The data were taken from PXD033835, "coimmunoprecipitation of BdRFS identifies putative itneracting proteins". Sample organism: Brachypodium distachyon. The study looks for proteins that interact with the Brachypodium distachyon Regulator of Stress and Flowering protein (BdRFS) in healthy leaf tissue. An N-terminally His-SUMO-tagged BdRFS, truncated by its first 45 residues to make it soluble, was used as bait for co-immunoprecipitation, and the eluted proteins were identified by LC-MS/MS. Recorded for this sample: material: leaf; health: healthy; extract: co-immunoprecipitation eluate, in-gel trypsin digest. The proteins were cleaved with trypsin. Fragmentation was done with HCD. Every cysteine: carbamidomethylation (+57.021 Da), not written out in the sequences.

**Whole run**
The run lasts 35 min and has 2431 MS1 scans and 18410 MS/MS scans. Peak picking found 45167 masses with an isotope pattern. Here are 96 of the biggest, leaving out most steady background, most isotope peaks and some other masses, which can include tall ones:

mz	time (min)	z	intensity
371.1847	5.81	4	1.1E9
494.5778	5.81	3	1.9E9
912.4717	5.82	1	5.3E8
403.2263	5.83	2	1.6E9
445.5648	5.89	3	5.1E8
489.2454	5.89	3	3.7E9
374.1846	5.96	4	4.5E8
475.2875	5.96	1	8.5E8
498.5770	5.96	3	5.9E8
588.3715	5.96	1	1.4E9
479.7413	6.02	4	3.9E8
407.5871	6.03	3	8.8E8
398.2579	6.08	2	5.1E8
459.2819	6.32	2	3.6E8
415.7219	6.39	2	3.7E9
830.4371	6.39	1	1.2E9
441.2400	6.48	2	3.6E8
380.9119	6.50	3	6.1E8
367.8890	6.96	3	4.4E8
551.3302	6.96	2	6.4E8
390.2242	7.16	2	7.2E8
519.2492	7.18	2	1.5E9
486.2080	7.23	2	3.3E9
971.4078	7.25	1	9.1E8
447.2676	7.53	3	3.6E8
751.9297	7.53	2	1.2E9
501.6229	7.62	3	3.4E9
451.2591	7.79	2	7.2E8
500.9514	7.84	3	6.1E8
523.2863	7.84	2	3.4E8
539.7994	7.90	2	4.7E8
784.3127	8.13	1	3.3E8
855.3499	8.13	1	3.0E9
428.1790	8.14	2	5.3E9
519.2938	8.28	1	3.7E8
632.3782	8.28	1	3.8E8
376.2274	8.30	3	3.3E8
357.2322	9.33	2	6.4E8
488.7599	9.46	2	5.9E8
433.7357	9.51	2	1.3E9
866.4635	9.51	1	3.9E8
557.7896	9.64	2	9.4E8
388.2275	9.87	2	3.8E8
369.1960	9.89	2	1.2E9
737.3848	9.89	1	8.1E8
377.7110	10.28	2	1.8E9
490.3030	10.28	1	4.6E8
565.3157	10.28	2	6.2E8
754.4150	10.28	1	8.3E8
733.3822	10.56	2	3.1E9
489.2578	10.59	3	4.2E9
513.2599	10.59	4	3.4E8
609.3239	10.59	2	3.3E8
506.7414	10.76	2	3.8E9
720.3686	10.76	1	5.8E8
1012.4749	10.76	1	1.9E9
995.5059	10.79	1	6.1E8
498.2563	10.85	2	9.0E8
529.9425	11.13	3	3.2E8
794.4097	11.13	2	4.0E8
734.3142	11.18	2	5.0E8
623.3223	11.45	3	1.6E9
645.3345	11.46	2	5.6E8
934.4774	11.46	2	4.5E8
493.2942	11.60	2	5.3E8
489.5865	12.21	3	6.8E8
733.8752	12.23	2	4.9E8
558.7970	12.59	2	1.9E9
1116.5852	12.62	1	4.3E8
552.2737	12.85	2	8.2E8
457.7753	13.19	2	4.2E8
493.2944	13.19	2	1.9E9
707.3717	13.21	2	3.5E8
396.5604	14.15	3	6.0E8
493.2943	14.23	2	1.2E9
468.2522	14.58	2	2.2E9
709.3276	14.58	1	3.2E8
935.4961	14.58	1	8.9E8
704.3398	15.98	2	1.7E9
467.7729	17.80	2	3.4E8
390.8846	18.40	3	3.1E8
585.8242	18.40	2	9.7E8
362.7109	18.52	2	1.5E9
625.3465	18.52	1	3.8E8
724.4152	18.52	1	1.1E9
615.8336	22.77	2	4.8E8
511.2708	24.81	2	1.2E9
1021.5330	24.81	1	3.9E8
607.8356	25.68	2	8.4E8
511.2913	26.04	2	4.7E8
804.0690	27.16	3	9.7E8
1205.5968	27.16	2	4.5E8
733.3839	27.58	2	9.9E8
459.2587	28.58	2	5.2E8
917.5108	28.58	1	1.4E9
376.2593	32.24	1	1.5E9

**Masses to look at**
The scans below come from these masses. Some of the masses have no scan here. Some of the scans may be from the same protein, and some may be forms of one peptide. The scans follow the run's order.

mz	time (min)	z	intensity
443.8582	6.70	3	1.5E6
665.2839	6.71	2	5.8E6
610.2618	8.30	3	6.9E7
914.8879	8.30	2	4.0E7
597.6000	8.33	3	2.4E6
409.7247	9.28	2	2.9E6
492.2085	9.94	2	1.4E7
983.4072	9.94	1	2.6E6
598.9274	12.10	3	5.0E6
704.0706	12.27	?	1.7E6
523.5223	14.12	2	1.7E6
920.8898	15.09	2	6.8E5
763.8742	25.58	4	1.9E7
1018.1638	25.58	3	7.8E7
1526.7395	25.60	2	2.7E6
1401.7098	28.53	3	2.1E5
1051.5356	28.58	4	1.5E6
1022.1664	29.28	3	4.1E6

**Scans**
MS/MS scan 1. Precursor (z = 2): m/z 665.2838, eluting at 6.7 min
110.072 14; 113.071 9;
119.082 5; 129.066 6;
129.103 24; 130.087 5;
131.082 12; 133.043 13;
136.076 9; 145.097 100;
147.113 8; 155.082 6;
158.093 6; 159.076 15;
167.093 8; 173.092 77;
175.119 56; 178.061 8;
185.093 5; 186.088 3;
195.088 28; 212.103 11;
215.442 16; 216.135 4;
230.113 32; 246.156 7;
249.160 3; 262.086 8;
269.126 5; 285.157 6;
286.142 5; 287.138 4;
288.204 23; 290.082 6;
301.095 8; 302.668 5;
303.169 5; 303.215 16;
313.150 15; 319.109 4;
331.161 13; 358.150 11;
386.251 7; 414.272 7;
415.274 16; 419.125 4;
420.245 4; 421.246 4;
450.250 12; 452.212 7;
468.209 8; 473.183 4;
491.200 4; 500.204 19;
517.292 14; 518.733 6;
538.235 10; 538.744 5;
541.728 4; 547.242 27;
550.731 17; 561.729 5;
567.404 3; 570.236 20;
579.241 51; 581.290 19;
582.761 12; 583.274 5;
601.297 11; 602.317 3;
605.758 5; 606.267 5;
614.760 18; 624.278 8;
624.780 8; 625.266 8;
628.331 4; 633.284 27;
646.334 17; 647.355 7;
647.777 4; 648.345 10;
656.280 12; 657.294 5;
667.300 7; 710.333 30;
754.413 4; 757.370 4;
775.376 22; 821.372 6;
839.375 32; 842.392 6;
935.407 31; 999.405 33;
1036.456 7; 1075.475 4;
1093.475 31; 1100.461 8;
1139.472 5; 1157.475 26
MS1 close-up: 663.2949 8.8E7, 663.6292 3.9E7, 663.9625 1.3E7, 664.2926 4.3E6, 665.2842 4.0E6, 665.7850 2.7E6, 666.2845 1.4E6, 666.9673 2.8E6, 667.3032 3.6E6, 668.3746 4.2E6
Peak annotations: y1 175.119, y2 303.215, y3 450.250, y4 581.290, y5 710.333, y6 839.375, y7 999.405, y7 2+ 500.204, y8 1100.461, y8 2+ 550.731, y9 1157.475, y9 2+ 579.241, y10 2+ 614.760, b2 173.092, b3 230.113, b4 331.161, y1-NH3 158.093, y3-CH4SO 386.251, y4-CH4SO 517.292, y5-CH4SO 646.334, y6-CH4SO 775.376, y6-H2O 821.372, y7-CH4SO 935.407, y7-CH4SO 2+ 468.209, y8-CH4SO 1036.456, y8-CH4SO 2+ 518.733, y8-H2O 2+ 541.728, y9-CH4SO 1093.475, y9-H2O 1139.472, y9-CH4SO 2+ 547.242, y9-H2O 2+ 570.236, y10-CH4SO 2+ 582.761, y10-H2O 2+ 605.758, b2-H2O 155.082, b3-H2O 212.103, b4-H2O 313.150, b5-H2O 473.183, a2 145.097, a4 303.169, parent-CH4SO 2+ 633.284, parent-H2O 2+ 656.280, AG internal 129.066, GT-CO internal 131.082, GT internal 159.076, TC internal 262.086, CE internal 290.082, GTC-H2O internal 301.095, GTC internal 319.109, CEE internal 419.125, immonium C(cam) 133.043
Proposed peptide: TAGTCEEMM(ox)KR (prob. 0.90); alternatively TAGTCEEM(ox)MKR (prob. 0.05)

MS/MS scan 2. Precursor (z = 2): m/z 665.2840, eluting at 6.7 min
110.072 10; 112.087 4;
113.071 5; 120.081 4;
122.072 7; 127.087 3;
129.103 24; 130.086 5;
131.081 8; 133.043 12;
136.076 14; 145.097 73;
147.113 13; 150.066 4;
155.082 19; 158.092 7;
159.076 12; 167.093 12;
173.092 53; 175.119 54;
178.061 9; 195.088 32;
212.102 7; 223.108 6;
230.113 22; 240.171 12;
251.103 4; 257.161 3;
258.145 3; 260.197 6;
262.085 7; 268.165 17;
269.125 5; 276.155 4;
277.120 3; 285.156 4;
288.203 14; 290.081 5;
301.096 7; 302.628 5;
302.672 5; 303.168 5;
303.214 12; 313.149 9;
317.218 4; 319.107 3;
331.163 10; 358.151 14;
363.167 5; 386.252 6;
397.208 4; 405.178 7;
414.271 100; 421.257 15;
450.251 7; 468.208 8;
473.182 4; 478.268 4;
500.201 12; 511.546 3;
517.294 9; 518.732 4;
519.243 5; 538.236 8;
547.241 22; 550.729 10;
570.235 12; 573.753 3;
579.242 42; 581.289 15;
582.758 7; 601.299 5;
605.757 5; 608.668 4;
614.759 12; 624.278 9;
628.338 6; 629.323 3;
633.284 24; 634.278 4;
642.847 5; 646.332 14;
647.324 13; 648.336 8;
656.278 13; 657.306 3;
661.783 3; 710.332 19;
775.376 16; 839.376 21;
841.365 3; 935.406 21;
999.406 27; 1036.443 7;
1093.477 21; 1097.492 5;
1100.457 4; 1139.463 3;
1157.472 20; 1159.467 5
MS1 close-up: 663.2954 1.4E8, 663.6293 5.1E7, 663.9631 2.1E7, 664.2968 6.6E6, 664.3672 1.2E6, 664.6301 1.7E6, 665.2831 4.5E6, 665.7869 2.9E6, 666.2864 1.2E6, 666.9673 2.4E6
Same precursor as scan 1 and at about the same time. Shared peaks include scan 1's y6, y7, y7 2+, y8, y8 2+, y9, y9 2+ and y10 2+.
Peak annotations: y1 175.119, y2 303.214, y3 450.251, y4 581.289, y5 710.332, y6 839.376, y7 999.406, y7 2+ 500.201, y8 1100.457, y8 2+ 550.729, y9 1157.472, y9 2+ 579.242, y10 2+ 614.759, b2 173.092, b3 230.113, b4 331.163, y1-NH3 158.092, y3-CH4SO 386.252, y4-CH4SO 517.294, y5-CH4SO 646.332, y6-CH4SO 775.376, y7-CH4SO 935.406, y7-CH4SO 2+ 468.208, y8-CH4SO 2+ 518.732, y9-CH4SO 1093.477, y9-H2O 1139.463, y9-CH4SO 2+ 547.241, y9-H2O 2+ 570.235, y10-CH4SO 2+ 582.758, y10-H2O 2+ 605.757, b2-H2O 155.082, b3-H2O 212.102, b4-H2O 313.149, b5-H2O 473.182, a2 145.097, a4 303.168, parent-CH4SO 2+ 633.284, parent-H2O 2+ 656.278, GT-CO internal 131.081, GT internal 159.076, TC internal 262.085, CE internal 290.081, GTC-H2O internal 301.096, GTC internal 319.107, immonium R-NH3 112.087, immonium C(cam) 133.043
Proposed peptide: TAGTCEEMM(ox)KR (prob. 0.90); alternatively TAGTCEEM(ox)MKR (prob. 0.10)

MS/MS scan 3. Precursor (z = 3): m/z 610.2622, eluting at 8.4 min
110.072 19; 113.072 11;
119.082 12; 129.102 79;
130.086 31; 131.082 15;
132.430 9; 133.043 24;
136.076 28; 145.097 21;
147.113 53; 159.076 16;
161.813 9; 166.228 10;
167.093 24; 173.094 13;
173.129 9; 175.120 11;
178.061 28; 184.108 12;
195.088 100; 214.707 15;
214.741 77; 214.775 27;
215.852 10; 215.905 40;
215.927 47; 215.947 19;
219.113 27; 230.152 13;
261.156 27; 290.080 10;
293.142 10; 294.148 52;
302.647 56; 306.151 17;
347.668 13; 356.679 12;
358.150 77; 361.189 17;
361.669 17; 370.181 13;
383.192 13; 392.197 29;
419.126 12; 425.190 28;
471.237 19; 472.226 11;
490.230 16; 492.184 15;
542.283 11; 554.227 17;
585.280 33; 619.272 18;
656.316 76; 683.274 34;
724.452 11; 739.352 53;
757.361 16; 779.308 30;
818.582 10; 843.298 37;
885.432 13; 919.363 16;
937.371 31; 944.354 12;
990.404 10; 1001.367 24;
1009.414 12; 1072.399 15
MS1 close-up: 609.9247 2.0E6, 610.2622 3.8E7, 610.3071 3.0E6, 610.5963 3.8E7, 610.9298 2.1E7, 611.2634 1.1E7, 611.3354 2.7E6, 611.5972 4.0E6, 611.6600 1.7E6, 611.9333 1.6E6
Peak annotations: y1 147.113, y2 294.148, y3 425.190, y4 554.227, y5 683.274, y6 843.298, y7 944.354, y8 1001.367, y9 1072.399, b2 195.088, b3 358.150, b4 471.237, b5 585.280, b5 2+ 293.142, b6 656.316, b7 757.361, b9 885.432, y1-H2O 129.102, y1-NH3 130.086, y2-CH4SO 230.152, y3-CH4SO 361.189, y4-CH4SO 490.230, y5-CH4SO 619.272, y6-CH4SO 779.308, y8-CH4SO 937.371, y8-H2O 2+ 492.184, b7-H2O 739.352, b7-H2O 2+ 370.181, a2 167.093, GT-CO internal 131.082, AT-CO internal 145.097, GT internal 159.076, AT internal 173.094, CE internal 290.080, CEE internal 419.126, immonium H 110.072, immonium C(cam) 133.043, immonium Y 136.076
Proposed peptide: GHYLNATAGTCEEMM(ox)K (prob. 0.95); alternatively GHYLNATAGTCEEM(ox)MK (prob. 0.05)

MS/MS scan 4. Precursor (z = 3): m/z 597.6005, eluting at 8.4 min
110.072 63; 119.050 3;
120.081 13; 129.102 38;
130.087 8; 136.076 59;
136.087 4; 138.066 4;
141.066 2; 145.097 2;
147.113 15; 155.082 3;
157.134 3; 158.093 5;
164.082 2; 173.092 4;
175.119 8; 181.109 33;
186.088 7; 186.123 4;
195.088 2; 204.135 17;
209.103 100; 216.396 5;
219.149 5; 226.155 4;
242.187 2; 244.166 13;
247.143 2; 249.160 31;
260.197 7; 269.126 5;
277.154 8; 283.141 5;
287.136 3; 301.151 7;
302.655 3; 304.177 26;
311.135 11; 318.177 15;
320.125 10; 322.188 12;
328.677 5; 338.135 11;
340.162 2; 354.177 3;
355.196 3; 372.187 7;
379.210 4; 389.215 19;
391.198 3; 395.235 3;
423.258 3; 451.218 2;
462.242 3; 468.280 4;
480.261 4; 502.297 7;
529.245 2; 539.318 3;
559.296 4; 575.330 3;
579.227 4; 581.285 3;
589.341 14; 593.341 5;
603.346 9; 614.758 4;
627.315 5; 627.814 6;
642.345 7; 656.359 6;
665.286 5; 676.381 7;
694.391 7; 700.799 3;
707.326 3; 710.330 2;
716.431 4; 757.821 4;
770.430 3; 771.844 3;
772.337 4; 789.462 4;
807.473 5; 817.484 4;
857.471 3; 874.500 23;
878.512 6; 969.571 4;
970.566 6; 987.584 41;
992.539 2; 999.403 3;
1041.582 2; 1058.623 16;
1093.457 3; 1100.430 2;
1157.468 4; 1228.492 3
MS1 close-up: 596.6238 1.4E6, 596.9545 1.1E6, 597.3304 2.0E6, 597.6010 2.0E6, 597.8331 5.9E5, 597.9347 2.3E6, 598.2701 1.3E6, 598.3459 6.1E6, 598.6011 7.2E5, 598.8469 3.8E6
Relative to scan 2, the neutral mass is about 461.23 Da heavier. Recurring here: that scan's y1, y4, y5, y7, y9 and y10 2+.
Peak annotations: y1 175.119, y4 581.285, y5 710.330, y7 999.403, y9 1157.468, y10 1228.492, y10 2+ 614.758, y11 2+ 665.286, y12 2+ 700.799, y13 2+ 757.821, b2 277.154, b3 391.198, b4 462.242, y1-NH3 158.093, a2 249.160, immonium Y 136.076
Proposed peptide: YLNATAGTCEEM(ox)MKR (prob. 0.60); alternatively YLNATAGTCEEMM(ox)KR (prob. 0.35)

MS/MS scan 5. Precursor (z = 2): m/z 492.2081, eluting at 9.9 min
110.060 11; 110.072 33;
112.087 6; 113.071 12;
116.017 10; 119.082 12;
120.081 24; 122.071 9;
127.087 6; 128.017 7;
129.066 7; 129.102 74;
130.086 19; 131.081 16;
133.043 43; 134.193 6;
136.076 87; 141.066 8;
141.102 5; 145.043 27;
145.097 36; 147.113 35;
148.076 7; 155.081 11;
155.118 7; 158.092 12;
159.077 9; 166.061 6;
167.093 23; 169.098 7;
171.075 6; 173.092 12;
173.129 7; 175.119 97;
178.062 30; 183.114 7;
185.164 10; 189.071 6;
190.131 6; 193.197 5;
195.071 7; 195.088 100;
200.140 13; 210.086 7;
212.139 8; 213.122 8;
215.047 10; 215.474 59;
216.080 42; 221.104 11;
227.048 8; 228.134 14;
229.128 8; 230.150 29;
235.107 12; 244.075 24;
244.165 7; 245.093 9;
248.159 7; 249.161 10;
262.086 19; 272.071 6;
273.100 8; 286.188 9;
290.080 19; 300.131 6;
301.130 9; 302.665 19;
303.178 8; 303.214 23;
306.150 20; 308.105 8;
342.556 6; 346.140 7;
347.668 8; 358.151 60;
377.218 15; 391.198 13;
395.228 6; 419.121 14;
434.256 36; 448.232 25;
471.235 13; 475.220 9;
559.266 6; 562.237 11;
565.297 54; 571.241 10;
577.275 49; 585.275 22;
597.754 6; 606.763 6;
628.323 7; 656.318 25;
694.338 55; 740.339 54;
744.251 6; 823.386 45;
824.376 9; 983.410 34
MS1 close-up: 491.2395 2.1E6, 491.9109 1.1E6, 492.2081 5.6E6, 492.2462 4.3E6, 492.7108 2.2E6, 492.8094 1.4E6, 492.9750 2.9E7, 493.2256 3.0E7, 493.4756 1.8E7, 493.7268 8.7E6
Peak annotations: y1 175.119, y2 303.214, y3 434.256, y4 565.297, y5 694.338, y5 2+ 347.668, y6 823.386, b2 290.080, b3 419.121, y1-NH3 158.092, y2-NH3 286.188, b2-H2O 272.071, a1 133.043, a2 262.086, parent 983.410, immonium R-NH3 112.087
Proposed peptide: CEEMMKR (prob. 0.99)

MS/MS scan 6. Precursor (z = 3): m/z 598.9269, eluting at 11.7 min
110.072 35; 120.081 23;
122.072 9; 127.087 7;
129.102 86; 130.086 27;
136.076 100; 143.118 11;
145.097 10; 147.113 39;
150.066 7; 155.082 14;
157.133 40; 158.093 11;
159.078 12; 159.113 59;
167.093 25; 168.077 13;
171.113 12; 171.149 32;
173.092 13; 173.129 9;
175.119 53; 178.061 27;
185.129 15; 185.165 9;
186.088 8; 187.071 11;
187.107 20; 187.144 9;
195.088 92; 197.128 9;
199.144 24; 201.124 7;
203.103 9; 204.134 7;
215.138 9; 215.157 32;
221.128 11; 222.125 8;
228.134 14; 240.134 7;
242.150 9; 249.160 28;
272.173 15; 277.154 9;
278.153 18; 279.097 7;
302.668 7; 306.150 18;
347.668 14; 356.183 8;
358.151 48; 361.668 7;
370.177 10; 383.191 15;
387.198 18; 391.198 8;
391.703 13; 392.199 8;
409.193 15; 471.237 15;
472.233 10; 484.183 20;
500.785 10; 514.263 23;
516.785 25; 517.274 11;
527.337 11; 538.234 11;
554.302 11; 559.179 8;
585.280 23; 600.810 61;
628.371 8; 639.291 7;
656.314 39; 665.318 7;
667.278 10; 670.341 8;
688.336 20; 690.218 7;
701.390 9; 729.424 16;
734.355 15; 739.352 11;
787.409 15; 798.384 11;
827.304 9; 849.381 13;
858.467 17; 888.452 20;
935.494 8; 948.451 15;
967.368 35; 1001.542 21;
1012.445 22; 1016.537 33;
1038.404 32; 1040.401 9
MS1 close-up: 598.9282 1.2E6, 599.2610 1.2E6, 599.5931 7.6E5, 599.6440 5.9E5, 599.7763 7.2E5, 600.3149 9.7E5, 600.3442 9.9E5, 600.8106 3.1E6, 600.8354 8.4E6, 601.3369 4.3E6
Compared with scan 3, the neutral mass is about 34.01 Da lighter. Shared peaks include that scan's b2, b3, b4, b5, b6 and y1. Moved by the same mass: that scan's y8 to 967.368, y9 to 1038.404.
Peak annotations: y1 147.113, y2 278.153, y3 409.193, y4 538.234, y5 667.278, y6 827.304, y8 967.368, y8 2+ 484.183, y9 1038.404, b2 195.088, b3 358.151, b4 471.237, b5 585.280, b6 656.314, y1-H2O 129.102, y1-NH3 130.086, b6-NH3 639.291, b7-H2O 739.352, b7-H2O 2+ 370.177, a2 167.093, YLN internal 391.198, immonium H 110.072, immonium Y 136.076
Proposed peptide: GHYLNATAGT(-h2o)CEEMMK (prob. 0.85); alternatively none of these (prob. 0.15)

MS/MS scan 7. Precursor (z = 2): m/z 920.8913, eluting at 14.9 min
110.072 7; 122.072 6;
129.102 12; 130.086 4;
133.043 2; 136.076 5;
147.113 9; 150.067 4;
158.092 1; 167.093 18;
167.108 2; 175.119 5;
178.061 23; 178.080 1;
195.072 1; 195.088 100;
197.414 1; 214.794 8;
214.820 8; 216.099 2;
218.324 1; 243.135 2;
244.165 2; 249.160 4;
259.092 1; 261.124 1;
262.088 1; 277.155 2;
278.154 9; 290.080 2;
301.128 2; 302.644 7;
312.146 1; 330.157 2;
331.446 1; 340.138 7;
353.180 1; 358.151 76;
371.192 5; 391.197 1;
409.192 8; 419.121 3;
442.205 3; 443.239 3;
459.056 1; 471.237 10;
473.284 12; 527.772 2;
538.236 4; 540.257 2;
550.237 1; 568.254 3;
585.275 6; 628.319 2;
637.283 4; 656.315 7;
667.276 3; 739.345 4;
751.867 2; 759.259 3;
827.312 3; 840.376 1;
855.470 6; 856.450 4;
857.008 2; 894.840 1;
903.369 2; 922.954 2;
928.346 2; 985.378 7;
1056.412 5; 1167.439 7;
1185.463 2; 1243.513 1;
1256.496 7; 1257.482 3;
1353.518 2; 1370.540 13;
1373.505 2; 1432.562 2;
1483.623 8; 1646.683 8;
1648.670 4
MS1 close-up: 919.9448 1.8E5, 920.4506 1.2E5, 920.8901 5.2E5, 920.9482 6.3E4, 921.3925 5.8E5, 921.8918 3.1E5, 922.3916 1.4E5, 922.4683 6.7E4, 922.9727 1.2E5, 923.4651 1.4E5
Compared with scan 3, this peptide measures about 12.00 Da heavier. Shared peaks include that scan's b2, b3, b4, b5, b6 and y1.
Peak annotations: y1 147.113, y2 278.154, y3 409.192, y4 538.236, y5 667.276, y6 827.312, y8 985.378, y9 1056.412, y10 1185.463, y11 1256.496, y12 1370.540, y13 1483.623, y14 1646.683, b2 195.088, b3 358.151, b4 471.237, b5 585.275, b6 656.315, y1-H2O 129.102, y1-NH3 130.086, y2-NH3 261.124, y10-H2O 1167.439, y12-NH3 1353.518, b3-H2O 340.138, b5-NH3 568.254, a2 167.093, a3 330.157, a4 443.239, a6 628.319, YL-CO internal 249.160, EE internal 259.092, TC internal 262.088, YL internal 277.155, CE internal 290.080, HY internal 301.128, YLN internal 391.197, CEE internal 419.121, immonium H 110.072, immonium C(cam) 133.043, immonium Y 136.076
Proposed peptide: GHYLNAT(fo)AGTCEEMMK (prob. 0.90)

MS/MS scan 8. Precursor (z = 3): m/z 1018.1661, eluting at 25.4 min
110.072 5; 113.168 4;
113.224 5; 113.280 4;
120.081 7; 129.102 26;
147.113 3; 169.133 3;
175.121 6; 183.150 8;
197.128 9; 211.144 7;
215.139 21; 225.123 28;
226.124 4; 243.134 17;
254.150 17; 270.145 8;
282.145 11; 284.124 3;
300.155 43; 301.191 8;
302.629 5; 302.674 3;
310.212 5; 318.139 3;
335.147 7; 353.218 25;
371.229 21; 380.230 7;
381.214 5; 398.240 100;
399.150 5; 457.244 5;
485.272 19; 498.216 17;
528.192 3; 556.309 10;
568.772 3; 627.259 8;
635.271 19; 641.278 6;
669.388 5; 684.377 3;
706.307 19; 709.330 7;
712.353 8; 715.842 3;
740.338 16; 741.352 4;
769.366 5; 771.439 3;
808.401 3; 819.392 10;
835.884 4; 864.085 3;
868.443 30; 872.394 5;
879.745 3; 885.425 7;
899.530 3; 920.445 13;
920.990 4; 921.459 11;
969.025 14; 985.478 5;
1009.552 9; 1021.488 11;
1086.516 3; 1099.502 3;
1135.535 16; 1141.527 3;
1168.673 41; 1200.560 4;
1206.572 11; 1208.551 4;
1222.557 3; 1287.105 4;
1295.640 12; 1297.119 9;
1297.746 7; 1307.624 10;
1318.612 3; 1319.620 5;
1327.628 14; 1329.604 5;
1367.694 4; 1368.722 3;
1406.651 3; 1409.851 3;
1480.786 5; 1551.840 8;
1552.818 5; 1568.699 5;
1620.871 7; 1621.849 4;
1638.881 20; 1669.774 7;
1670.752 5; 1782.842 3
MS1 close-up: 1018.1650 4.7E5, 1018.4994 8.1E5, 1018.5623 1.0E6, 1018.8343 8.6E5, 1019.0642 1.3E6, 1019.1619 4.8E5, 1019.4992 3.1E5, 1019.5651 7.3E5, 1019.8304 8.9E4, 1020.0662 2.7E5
Peak annotations: y1 175.121, y2 335.147, y3 498.216, y4 635.271, y4 2+ 318.139, y5 706.307, y6 819.392, y7 920.445, y8 1021.488, y9 1135.535, y10 1206.572, y11 1307.624, y14 1568.699, y15 1669.774, y16 1782.842, y19 2+ 1099.502, y21 2+ 1222.557, y23 2+ 1327.628, b2 243.134, b3 300.155, y23-H2O 2+ 1318.612, b2-H2O 225.123, b3-H2O 282.145, b4-H2O 381.214, a2 215.139, VPI internal 310.212, PIVM(ox)HD internal 709.330, immonium H 110.072, immonium F 120.081, b2-H2O M+1 226.124
Proposed peptide: ELGVPIVM(ox)HDYLTGGFTANTTLAHYCR (prob. 0.99)
Likely interfering peptide: VPGEDELKPAFLAIASPPGK [z=2] - y1 147.113, b2 197.128, b3 254.150, y4 398.240, y5 485.272, y6 556.309, b6 627.259, y7 669.388, b8 868.443, y12 1168.673, y14 1409.851, b15 1551.840, b16 1638.881

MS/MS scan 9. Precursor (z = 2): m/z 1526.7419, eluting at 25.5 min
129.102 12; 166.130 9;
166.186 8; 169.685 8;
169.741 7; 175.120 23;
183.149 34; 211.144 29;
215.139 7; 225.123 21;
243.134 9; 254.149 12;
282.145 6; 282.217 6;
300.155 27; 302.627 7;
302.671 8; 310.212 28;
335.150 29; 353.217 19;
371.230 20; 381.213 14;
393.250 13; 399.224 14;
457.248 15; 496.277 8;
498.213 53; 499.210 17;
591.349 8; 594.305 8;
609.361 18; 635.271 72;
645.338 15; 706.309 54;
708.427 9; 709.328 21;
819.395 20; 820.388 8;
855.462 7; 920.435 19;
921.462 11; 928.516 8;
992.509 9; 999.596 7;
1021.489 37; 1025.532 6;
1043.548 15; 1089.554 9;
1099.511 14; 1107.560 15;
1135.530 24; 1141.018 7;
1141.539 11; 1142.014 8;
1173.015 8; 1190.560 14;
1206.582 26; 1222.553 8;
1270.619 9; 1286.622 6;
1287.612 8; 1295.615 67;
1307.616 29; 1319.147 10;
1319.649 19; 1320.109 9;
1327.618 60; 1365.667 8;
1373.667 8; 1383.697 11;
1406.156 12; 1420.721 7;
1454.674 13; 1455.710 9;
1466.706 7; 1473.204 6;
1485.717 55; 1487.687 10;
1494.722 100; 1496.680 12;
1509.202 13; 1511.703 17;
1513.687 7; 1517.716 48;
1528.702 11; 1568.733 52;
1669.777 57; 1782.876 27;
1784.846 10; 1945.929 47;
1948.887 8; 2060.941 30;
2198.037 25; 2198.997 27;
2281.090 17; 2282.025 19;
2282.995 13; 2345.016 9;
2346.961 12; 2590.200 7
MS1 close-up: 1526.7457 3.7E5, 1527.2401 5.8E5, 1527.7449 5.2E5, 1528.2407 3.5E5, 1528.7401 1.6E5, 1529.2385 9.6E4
The same neutral mass as scan 8, in a different charge state and at about the same time. Recurring here: that scan's y10, y11, y14, y15, y16, y19 2+, y21 2+ and y23 2+.
Peak annotations: y1 175.120, y2 335.150, y3 498.213, y4 635.271, y5 706.309, y6 819.395, y7 920.435, y8 1021.489, y9 1135.530, y10 1206.582, y11 1307.616, y12 1454.674, y13 1511.703, y14 1568.733, y15 1669.777, y16 1782.876, y17 1945.929, y18 2060.941, y19 2198.037, y19 2+ 1099.511, y20 2345.016, y20 2+ 1173.015, y21 2+ 1222.553, y23 2+ 1327.618, b2 243.134, b3 300.155, b4 399.224, b5 496.277, b6 609.361, b7 708.427, b8 855.462, b9 992.509, b10 1107.560, b11 1270.619, b12 1383.697, y21-CH4SO 2+ 1190.560, b2-H2O 225.123, b3-H2O 282.145, b4-H2O 381.213, b6-H2O 591.349, b10-CH4SO 1043.548, b10-H2O 1089.554, b12-H2O 1365.667, a2 215.139, a4 371.230, parent-H2O 2+ 1517.716, PI-CO internal 183.149, PI internal 211.144, GVP internal 254.149, VPI internal 310.212, PIVM(ox) internal 457.248, PIVM(ox)H internal 594.305
Proposed peptide: ELGVPIVM(ox)HDYLTGGFTANTTLAHYCR (prob. 0.99)

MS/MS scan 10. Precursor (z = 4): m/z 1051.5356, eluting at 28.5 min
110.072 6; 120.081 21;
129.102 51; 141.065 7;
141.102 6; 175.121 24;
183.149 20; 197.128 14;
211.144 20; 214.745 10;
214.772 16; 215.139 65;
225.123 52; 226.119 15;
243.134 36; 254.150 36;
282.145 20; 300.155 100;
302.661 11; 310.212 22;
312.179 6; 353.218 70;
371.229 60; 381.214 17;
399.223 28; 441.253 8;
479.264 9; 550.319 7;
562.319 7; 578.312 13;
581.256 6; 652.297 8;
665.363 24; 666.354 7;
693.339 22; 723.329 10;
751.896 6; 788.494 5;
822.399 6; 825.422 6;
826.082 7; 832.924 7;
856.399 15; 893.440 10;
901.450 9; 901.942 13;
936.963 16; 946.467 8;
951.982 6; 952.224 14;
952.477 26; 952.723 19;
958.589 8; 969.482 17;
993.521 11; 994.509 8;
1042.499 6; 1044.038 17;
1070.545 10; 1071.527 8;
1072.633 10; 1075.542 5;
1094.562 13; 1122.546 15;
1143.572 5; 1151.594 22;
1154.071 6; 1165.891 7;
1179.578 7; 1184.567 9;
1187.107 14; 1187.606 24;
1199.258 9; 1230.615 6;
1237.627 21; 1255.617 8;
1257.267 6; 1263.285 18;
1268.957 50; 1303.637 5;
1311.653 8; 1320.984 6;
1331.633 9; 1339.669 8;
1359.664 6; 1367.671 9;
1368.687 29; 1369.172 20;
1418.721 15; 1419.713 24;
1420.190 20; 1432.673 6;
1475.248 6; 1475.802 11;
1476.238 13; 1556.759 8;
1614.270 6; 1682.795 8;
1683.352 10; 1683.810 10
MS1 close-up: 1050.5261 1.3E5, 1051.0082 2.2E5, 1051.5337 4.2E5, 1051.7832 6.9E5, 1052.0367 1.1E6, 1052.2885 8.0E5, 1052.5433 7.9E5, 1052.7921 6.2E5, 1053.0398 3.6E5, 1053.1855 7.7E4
Peak annotations: y1 175.121, y2 312.179, y4 562.319, y6 788.494, y8 958.589, y9 1072.633, y16 2+ 994.509, y21 3+ 826.082, y24 2+ 1369.172, y25 2+ 1419.713, y26 2+ 1476.238, y30 3+ 1165.891, y33 3+ 1268.957, y35 3+ 1320.984, b2 243.134, b3 300.155, b4 399.223, y13-NH3 2+ 825.422, y14-H2O 2+ 893.440, y19-H2O 2+ 1143.572, y20-NH3 2+ 1179.578, y22-NH3 2+ 1303.637, b2-H2O 225.123, b3-H2O 282.145, b4-H2O 381.214, b10-H2O 1071.527, b29-H2O 2+ 1614.270, a2 215.139, a4 371.229, GVP internal 254.150, VPI internal 310.212, immonium H 110.072, immonium F 120.081
Proposed peptide: ELGVPIVM(ox)HD(-h2o)YLTGGFTANTTLAHYCRDNGLLLHIHR (prob. 0.35); alternatively none of these (prob. 0.65)

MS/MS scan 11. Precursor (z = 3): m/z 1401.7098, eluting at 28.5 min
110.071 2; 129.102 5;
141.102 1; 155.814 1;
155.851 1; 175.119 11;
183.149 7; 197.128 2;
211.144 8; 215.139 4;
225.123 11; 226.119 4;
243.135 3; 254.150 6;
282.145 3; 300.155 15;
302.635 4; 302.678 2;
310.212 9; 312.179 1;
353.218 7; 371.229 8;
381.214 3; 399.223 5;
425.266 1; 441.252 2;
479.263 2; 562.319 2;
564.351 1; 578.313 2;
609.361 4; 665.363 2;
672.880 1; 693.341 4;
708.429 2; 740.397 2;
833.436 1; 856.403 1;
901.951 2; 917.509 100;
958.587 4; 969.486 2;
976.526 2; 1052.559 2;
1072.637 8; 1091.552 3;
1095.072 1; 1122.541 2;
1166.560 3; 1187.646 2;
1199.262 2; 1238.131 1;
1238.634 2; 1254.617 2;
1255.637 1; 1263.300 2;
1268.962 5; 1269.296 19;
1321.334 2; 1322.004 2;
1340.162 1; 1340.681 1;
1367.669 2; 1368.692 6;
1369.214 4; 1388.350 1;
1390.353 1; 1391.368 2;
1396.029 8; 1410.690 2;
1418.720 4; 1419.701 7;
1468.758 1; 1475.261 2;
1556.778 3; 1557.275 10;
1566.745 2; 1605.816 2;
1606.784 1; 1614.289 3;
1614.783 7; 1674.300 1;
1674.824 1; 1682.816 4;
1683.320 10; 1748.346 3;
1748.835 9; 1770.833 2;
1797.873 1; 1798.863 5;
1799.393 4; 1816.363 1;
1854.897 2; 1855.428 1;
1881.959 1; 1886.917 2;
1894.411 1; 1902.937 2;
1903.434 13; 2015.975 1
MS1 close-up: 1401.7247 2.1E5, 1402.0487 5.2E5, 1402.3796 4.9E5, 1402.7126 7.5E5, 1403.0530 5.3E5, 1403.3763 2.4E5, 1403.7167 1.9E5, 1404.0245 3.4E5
Peak annotations: y1 175.119, y2 312.179, y3 425.266, y4 562.319, y8 958.587, y9 1072.637, y21 2+ 1238.634, y23 2+ 1340.681, y25 2+ 1419.701, y29 2+ 1674.824, y30 2+ 1748.346, y31 2+ 1797.873, y33 2+ 1902.937, b2 243.135, b3 300.155, b4 399.223, b6 609.361, b7 708.429, y25-H2O 2+ 1410.690, y33-NH3 2+ 1894.411, b2-H2O 225.123, b3-H2O 282.145, b4-H2O 381.214, a2 215.139, a4 371.229, parent-NH3 3+ 1396.029, GVP internal 254.150, VPI internal 310.212, immonium H 110.071, y30 2+ M+1 1748.835
Proposed peptide: ELGVPIVM(ox)HD(-h2o)YLTGGFTANTTLAHYCRDNGLLLHIHR (prob. 0.30); alternatively ELGVPIVM(ox)HDYLT(-h2o)GGFTANTTLAHYCRDNGLLLHIHR (prob. 0.05); alternatively none of these (prob. 0.65)

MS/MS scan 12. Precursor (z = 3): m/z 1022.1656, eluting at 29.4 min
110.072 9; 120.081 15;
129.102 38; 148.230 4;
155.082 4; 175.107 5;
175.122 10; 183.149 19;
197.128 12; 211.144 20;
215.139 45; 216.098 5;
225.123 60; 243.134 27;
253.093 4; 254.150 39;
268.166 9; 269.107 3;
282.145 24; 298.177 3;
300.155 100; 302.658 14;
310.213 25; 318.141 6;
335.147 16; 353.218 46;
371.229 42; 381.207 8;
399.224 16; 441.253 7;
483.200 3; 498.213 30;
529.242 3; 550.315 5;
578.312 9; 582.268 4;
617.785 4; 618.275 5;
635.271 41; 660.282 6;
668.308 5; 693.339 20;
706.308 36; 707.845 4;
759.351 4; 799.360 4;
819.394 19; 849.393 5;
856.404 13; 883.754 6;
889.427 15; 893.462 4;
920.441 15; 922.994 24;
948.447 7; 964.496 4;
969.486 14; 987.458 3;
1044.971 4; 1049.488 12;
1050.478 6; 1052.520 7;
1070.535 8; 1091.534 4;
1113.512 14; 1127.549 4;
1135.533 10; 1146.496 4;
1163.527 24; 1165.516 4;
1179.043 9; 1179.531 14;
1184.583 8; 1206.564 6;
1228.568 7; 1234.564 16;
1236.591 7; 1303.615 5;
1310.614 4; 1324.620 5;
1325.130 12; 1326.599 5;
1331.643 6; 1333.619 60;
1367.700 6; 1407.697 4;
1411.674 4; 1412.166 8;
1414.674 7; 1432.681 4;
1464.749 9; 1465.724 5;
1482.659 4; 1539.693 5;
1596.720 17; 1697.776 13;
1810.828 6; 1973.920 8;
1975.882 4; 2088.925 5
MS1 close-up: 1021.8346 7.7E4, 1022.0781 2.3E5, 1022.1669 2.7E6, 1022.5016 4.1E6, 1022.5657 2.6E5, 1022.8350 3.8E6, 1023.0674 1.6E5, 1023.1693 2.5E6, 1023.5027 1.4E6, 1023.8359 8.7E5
Relative to scan 8, this peptide measures about 12.00 Da heavier. Shared peaks include that scan's y1, y2, y3, y4, y4 2+, y5, y6 and y7. Moved by the same mass, divided by the ion's charge: that scan's y21 2+ to 1228.568, y23 2+ to 1333.619.
Peak annotations: y1 175.122, y2 335.147, y3 498.213, y4 635.271, y4 2+ 318.141, y5 706.308, y6 819.394, y7 920.441, y8 1049.488, y9 1163.527, y9 2+ 582.268, y10 1234.564, y10 2+ 617.785, y11 2+ 668.308, y12 1482.659, y13 1539.693, y14 1596.720, y15 1697.776, y15 2+ 849.393, y16 1810.828, y17 1973.920, y17 2+ 987.458, y18 2088.925, y18 2+ 1044.971, y19 2+ 1113.512, y20 2+ 1179.043, y21 2+ 1228.568, y23 2+ 1333.619, y25 2+ 1411.674, b2 243.134, b3 300.155, b4 399.224, b10 1091.534, b12 1367.700, y9-NH3 1146.496, y23-H2O 2+ 1324.620, y23-NH3 2+ 1325.130, b2-H2O 225.123, b3-H2O 282.145, b4-H2O 381.207, b11-H2O 1236.591, a2 215.139, a4 371.229, PI-CO internal 183.149, VP internal 197.128, PI internal 211.144, TGG internal 216.098, HD internal 253.093, GVP internal 254.150, MH internal 269.107, VPI internal 310.213, PIVM internal 441.253, VMHD internal 483.200, HDYL internal 529.242, PIVMH internal 578.312, PIVMHD internal 693.339, immonium H 110.072, immonium F 120.081, y25 2+ M+1 1412.166
Proposed peptide: ELGVPIVMHDYLTGGFTANT(fo)TLAHYCR (prob. 0.75); alternatively ELGVPIVMHDYLTGGFTANTT(fo)LAHYCR (prob. 0.15)

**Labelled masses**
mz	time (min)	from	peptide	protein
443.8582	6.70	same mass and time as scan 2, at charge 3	TAGTCEEMM(ox)KR (site uncertain)	rbcL
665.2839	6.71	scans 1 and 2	TAGTCEEMM(ox)KR (site uncertain)	rbcL
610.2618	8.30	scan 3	GHYLNATAGTCEEMM(ox)K (site uncertain)	rbcL
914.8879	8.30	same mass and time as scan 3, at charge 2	GHYLNATAGTCEEMM(ox)K (site uncertain)	rbcL
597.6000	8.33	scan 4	YLNATAGTCEEM(ox)MKR (site uncertain)	rbcL
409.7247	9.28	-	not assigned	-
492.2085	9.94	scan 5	CEEMMKR	rbcL
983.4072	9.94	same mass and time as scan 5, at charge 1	CEEMMKR	rbcL
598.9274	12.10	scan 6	GHYLNATAGT(-h2o)CEEMMK	rbcL
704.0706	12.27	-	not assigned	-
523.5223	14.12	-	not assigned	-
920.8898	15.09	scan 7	GHYLNAT(fo)AGTCEEMMK	rbcL
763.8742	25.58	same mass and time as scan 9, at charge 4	ELGVPIVM(ox)HDYLTGGFTANTTLAHYCR	rbcL
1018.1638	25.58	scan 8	ELGVPIVM(ox)HDYLTGGFTANTTLAHYCR	rbcL
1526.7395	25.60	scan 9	ELGVPIVM(ox)HDYLTGGFTANTTLAHYCR	rbcL
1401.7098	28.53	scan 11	ELGVPIVM(ox)HD(-h2o)YLTGGFTANTTLAHYCRDNGLLLHIHR (only a guess)	rbcL, if the peptide is right
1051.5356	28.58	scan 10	ELGVPIVM(ox)HD(-h2o)YLTGGFTANTTLAHYCRDNGLLLHIHR (only a guess)	rbcL, if the peptide is right
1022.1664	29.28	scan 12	ELGVPIVMHDYLTGGFTANT(fo)TLAHYCR (site uncertain)	rbcL

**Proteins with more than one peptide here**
- Scans 1, 2, 3, 4, 5, 6, 7, 8, 9 and 12: 5 peptides of Ribulose bisphosphate carboxylase large chain (rbcL, B3TN59). These scans cover residues 237-253 and 259-285 of its 476 residues. Scans 10 and 11 may belong here too.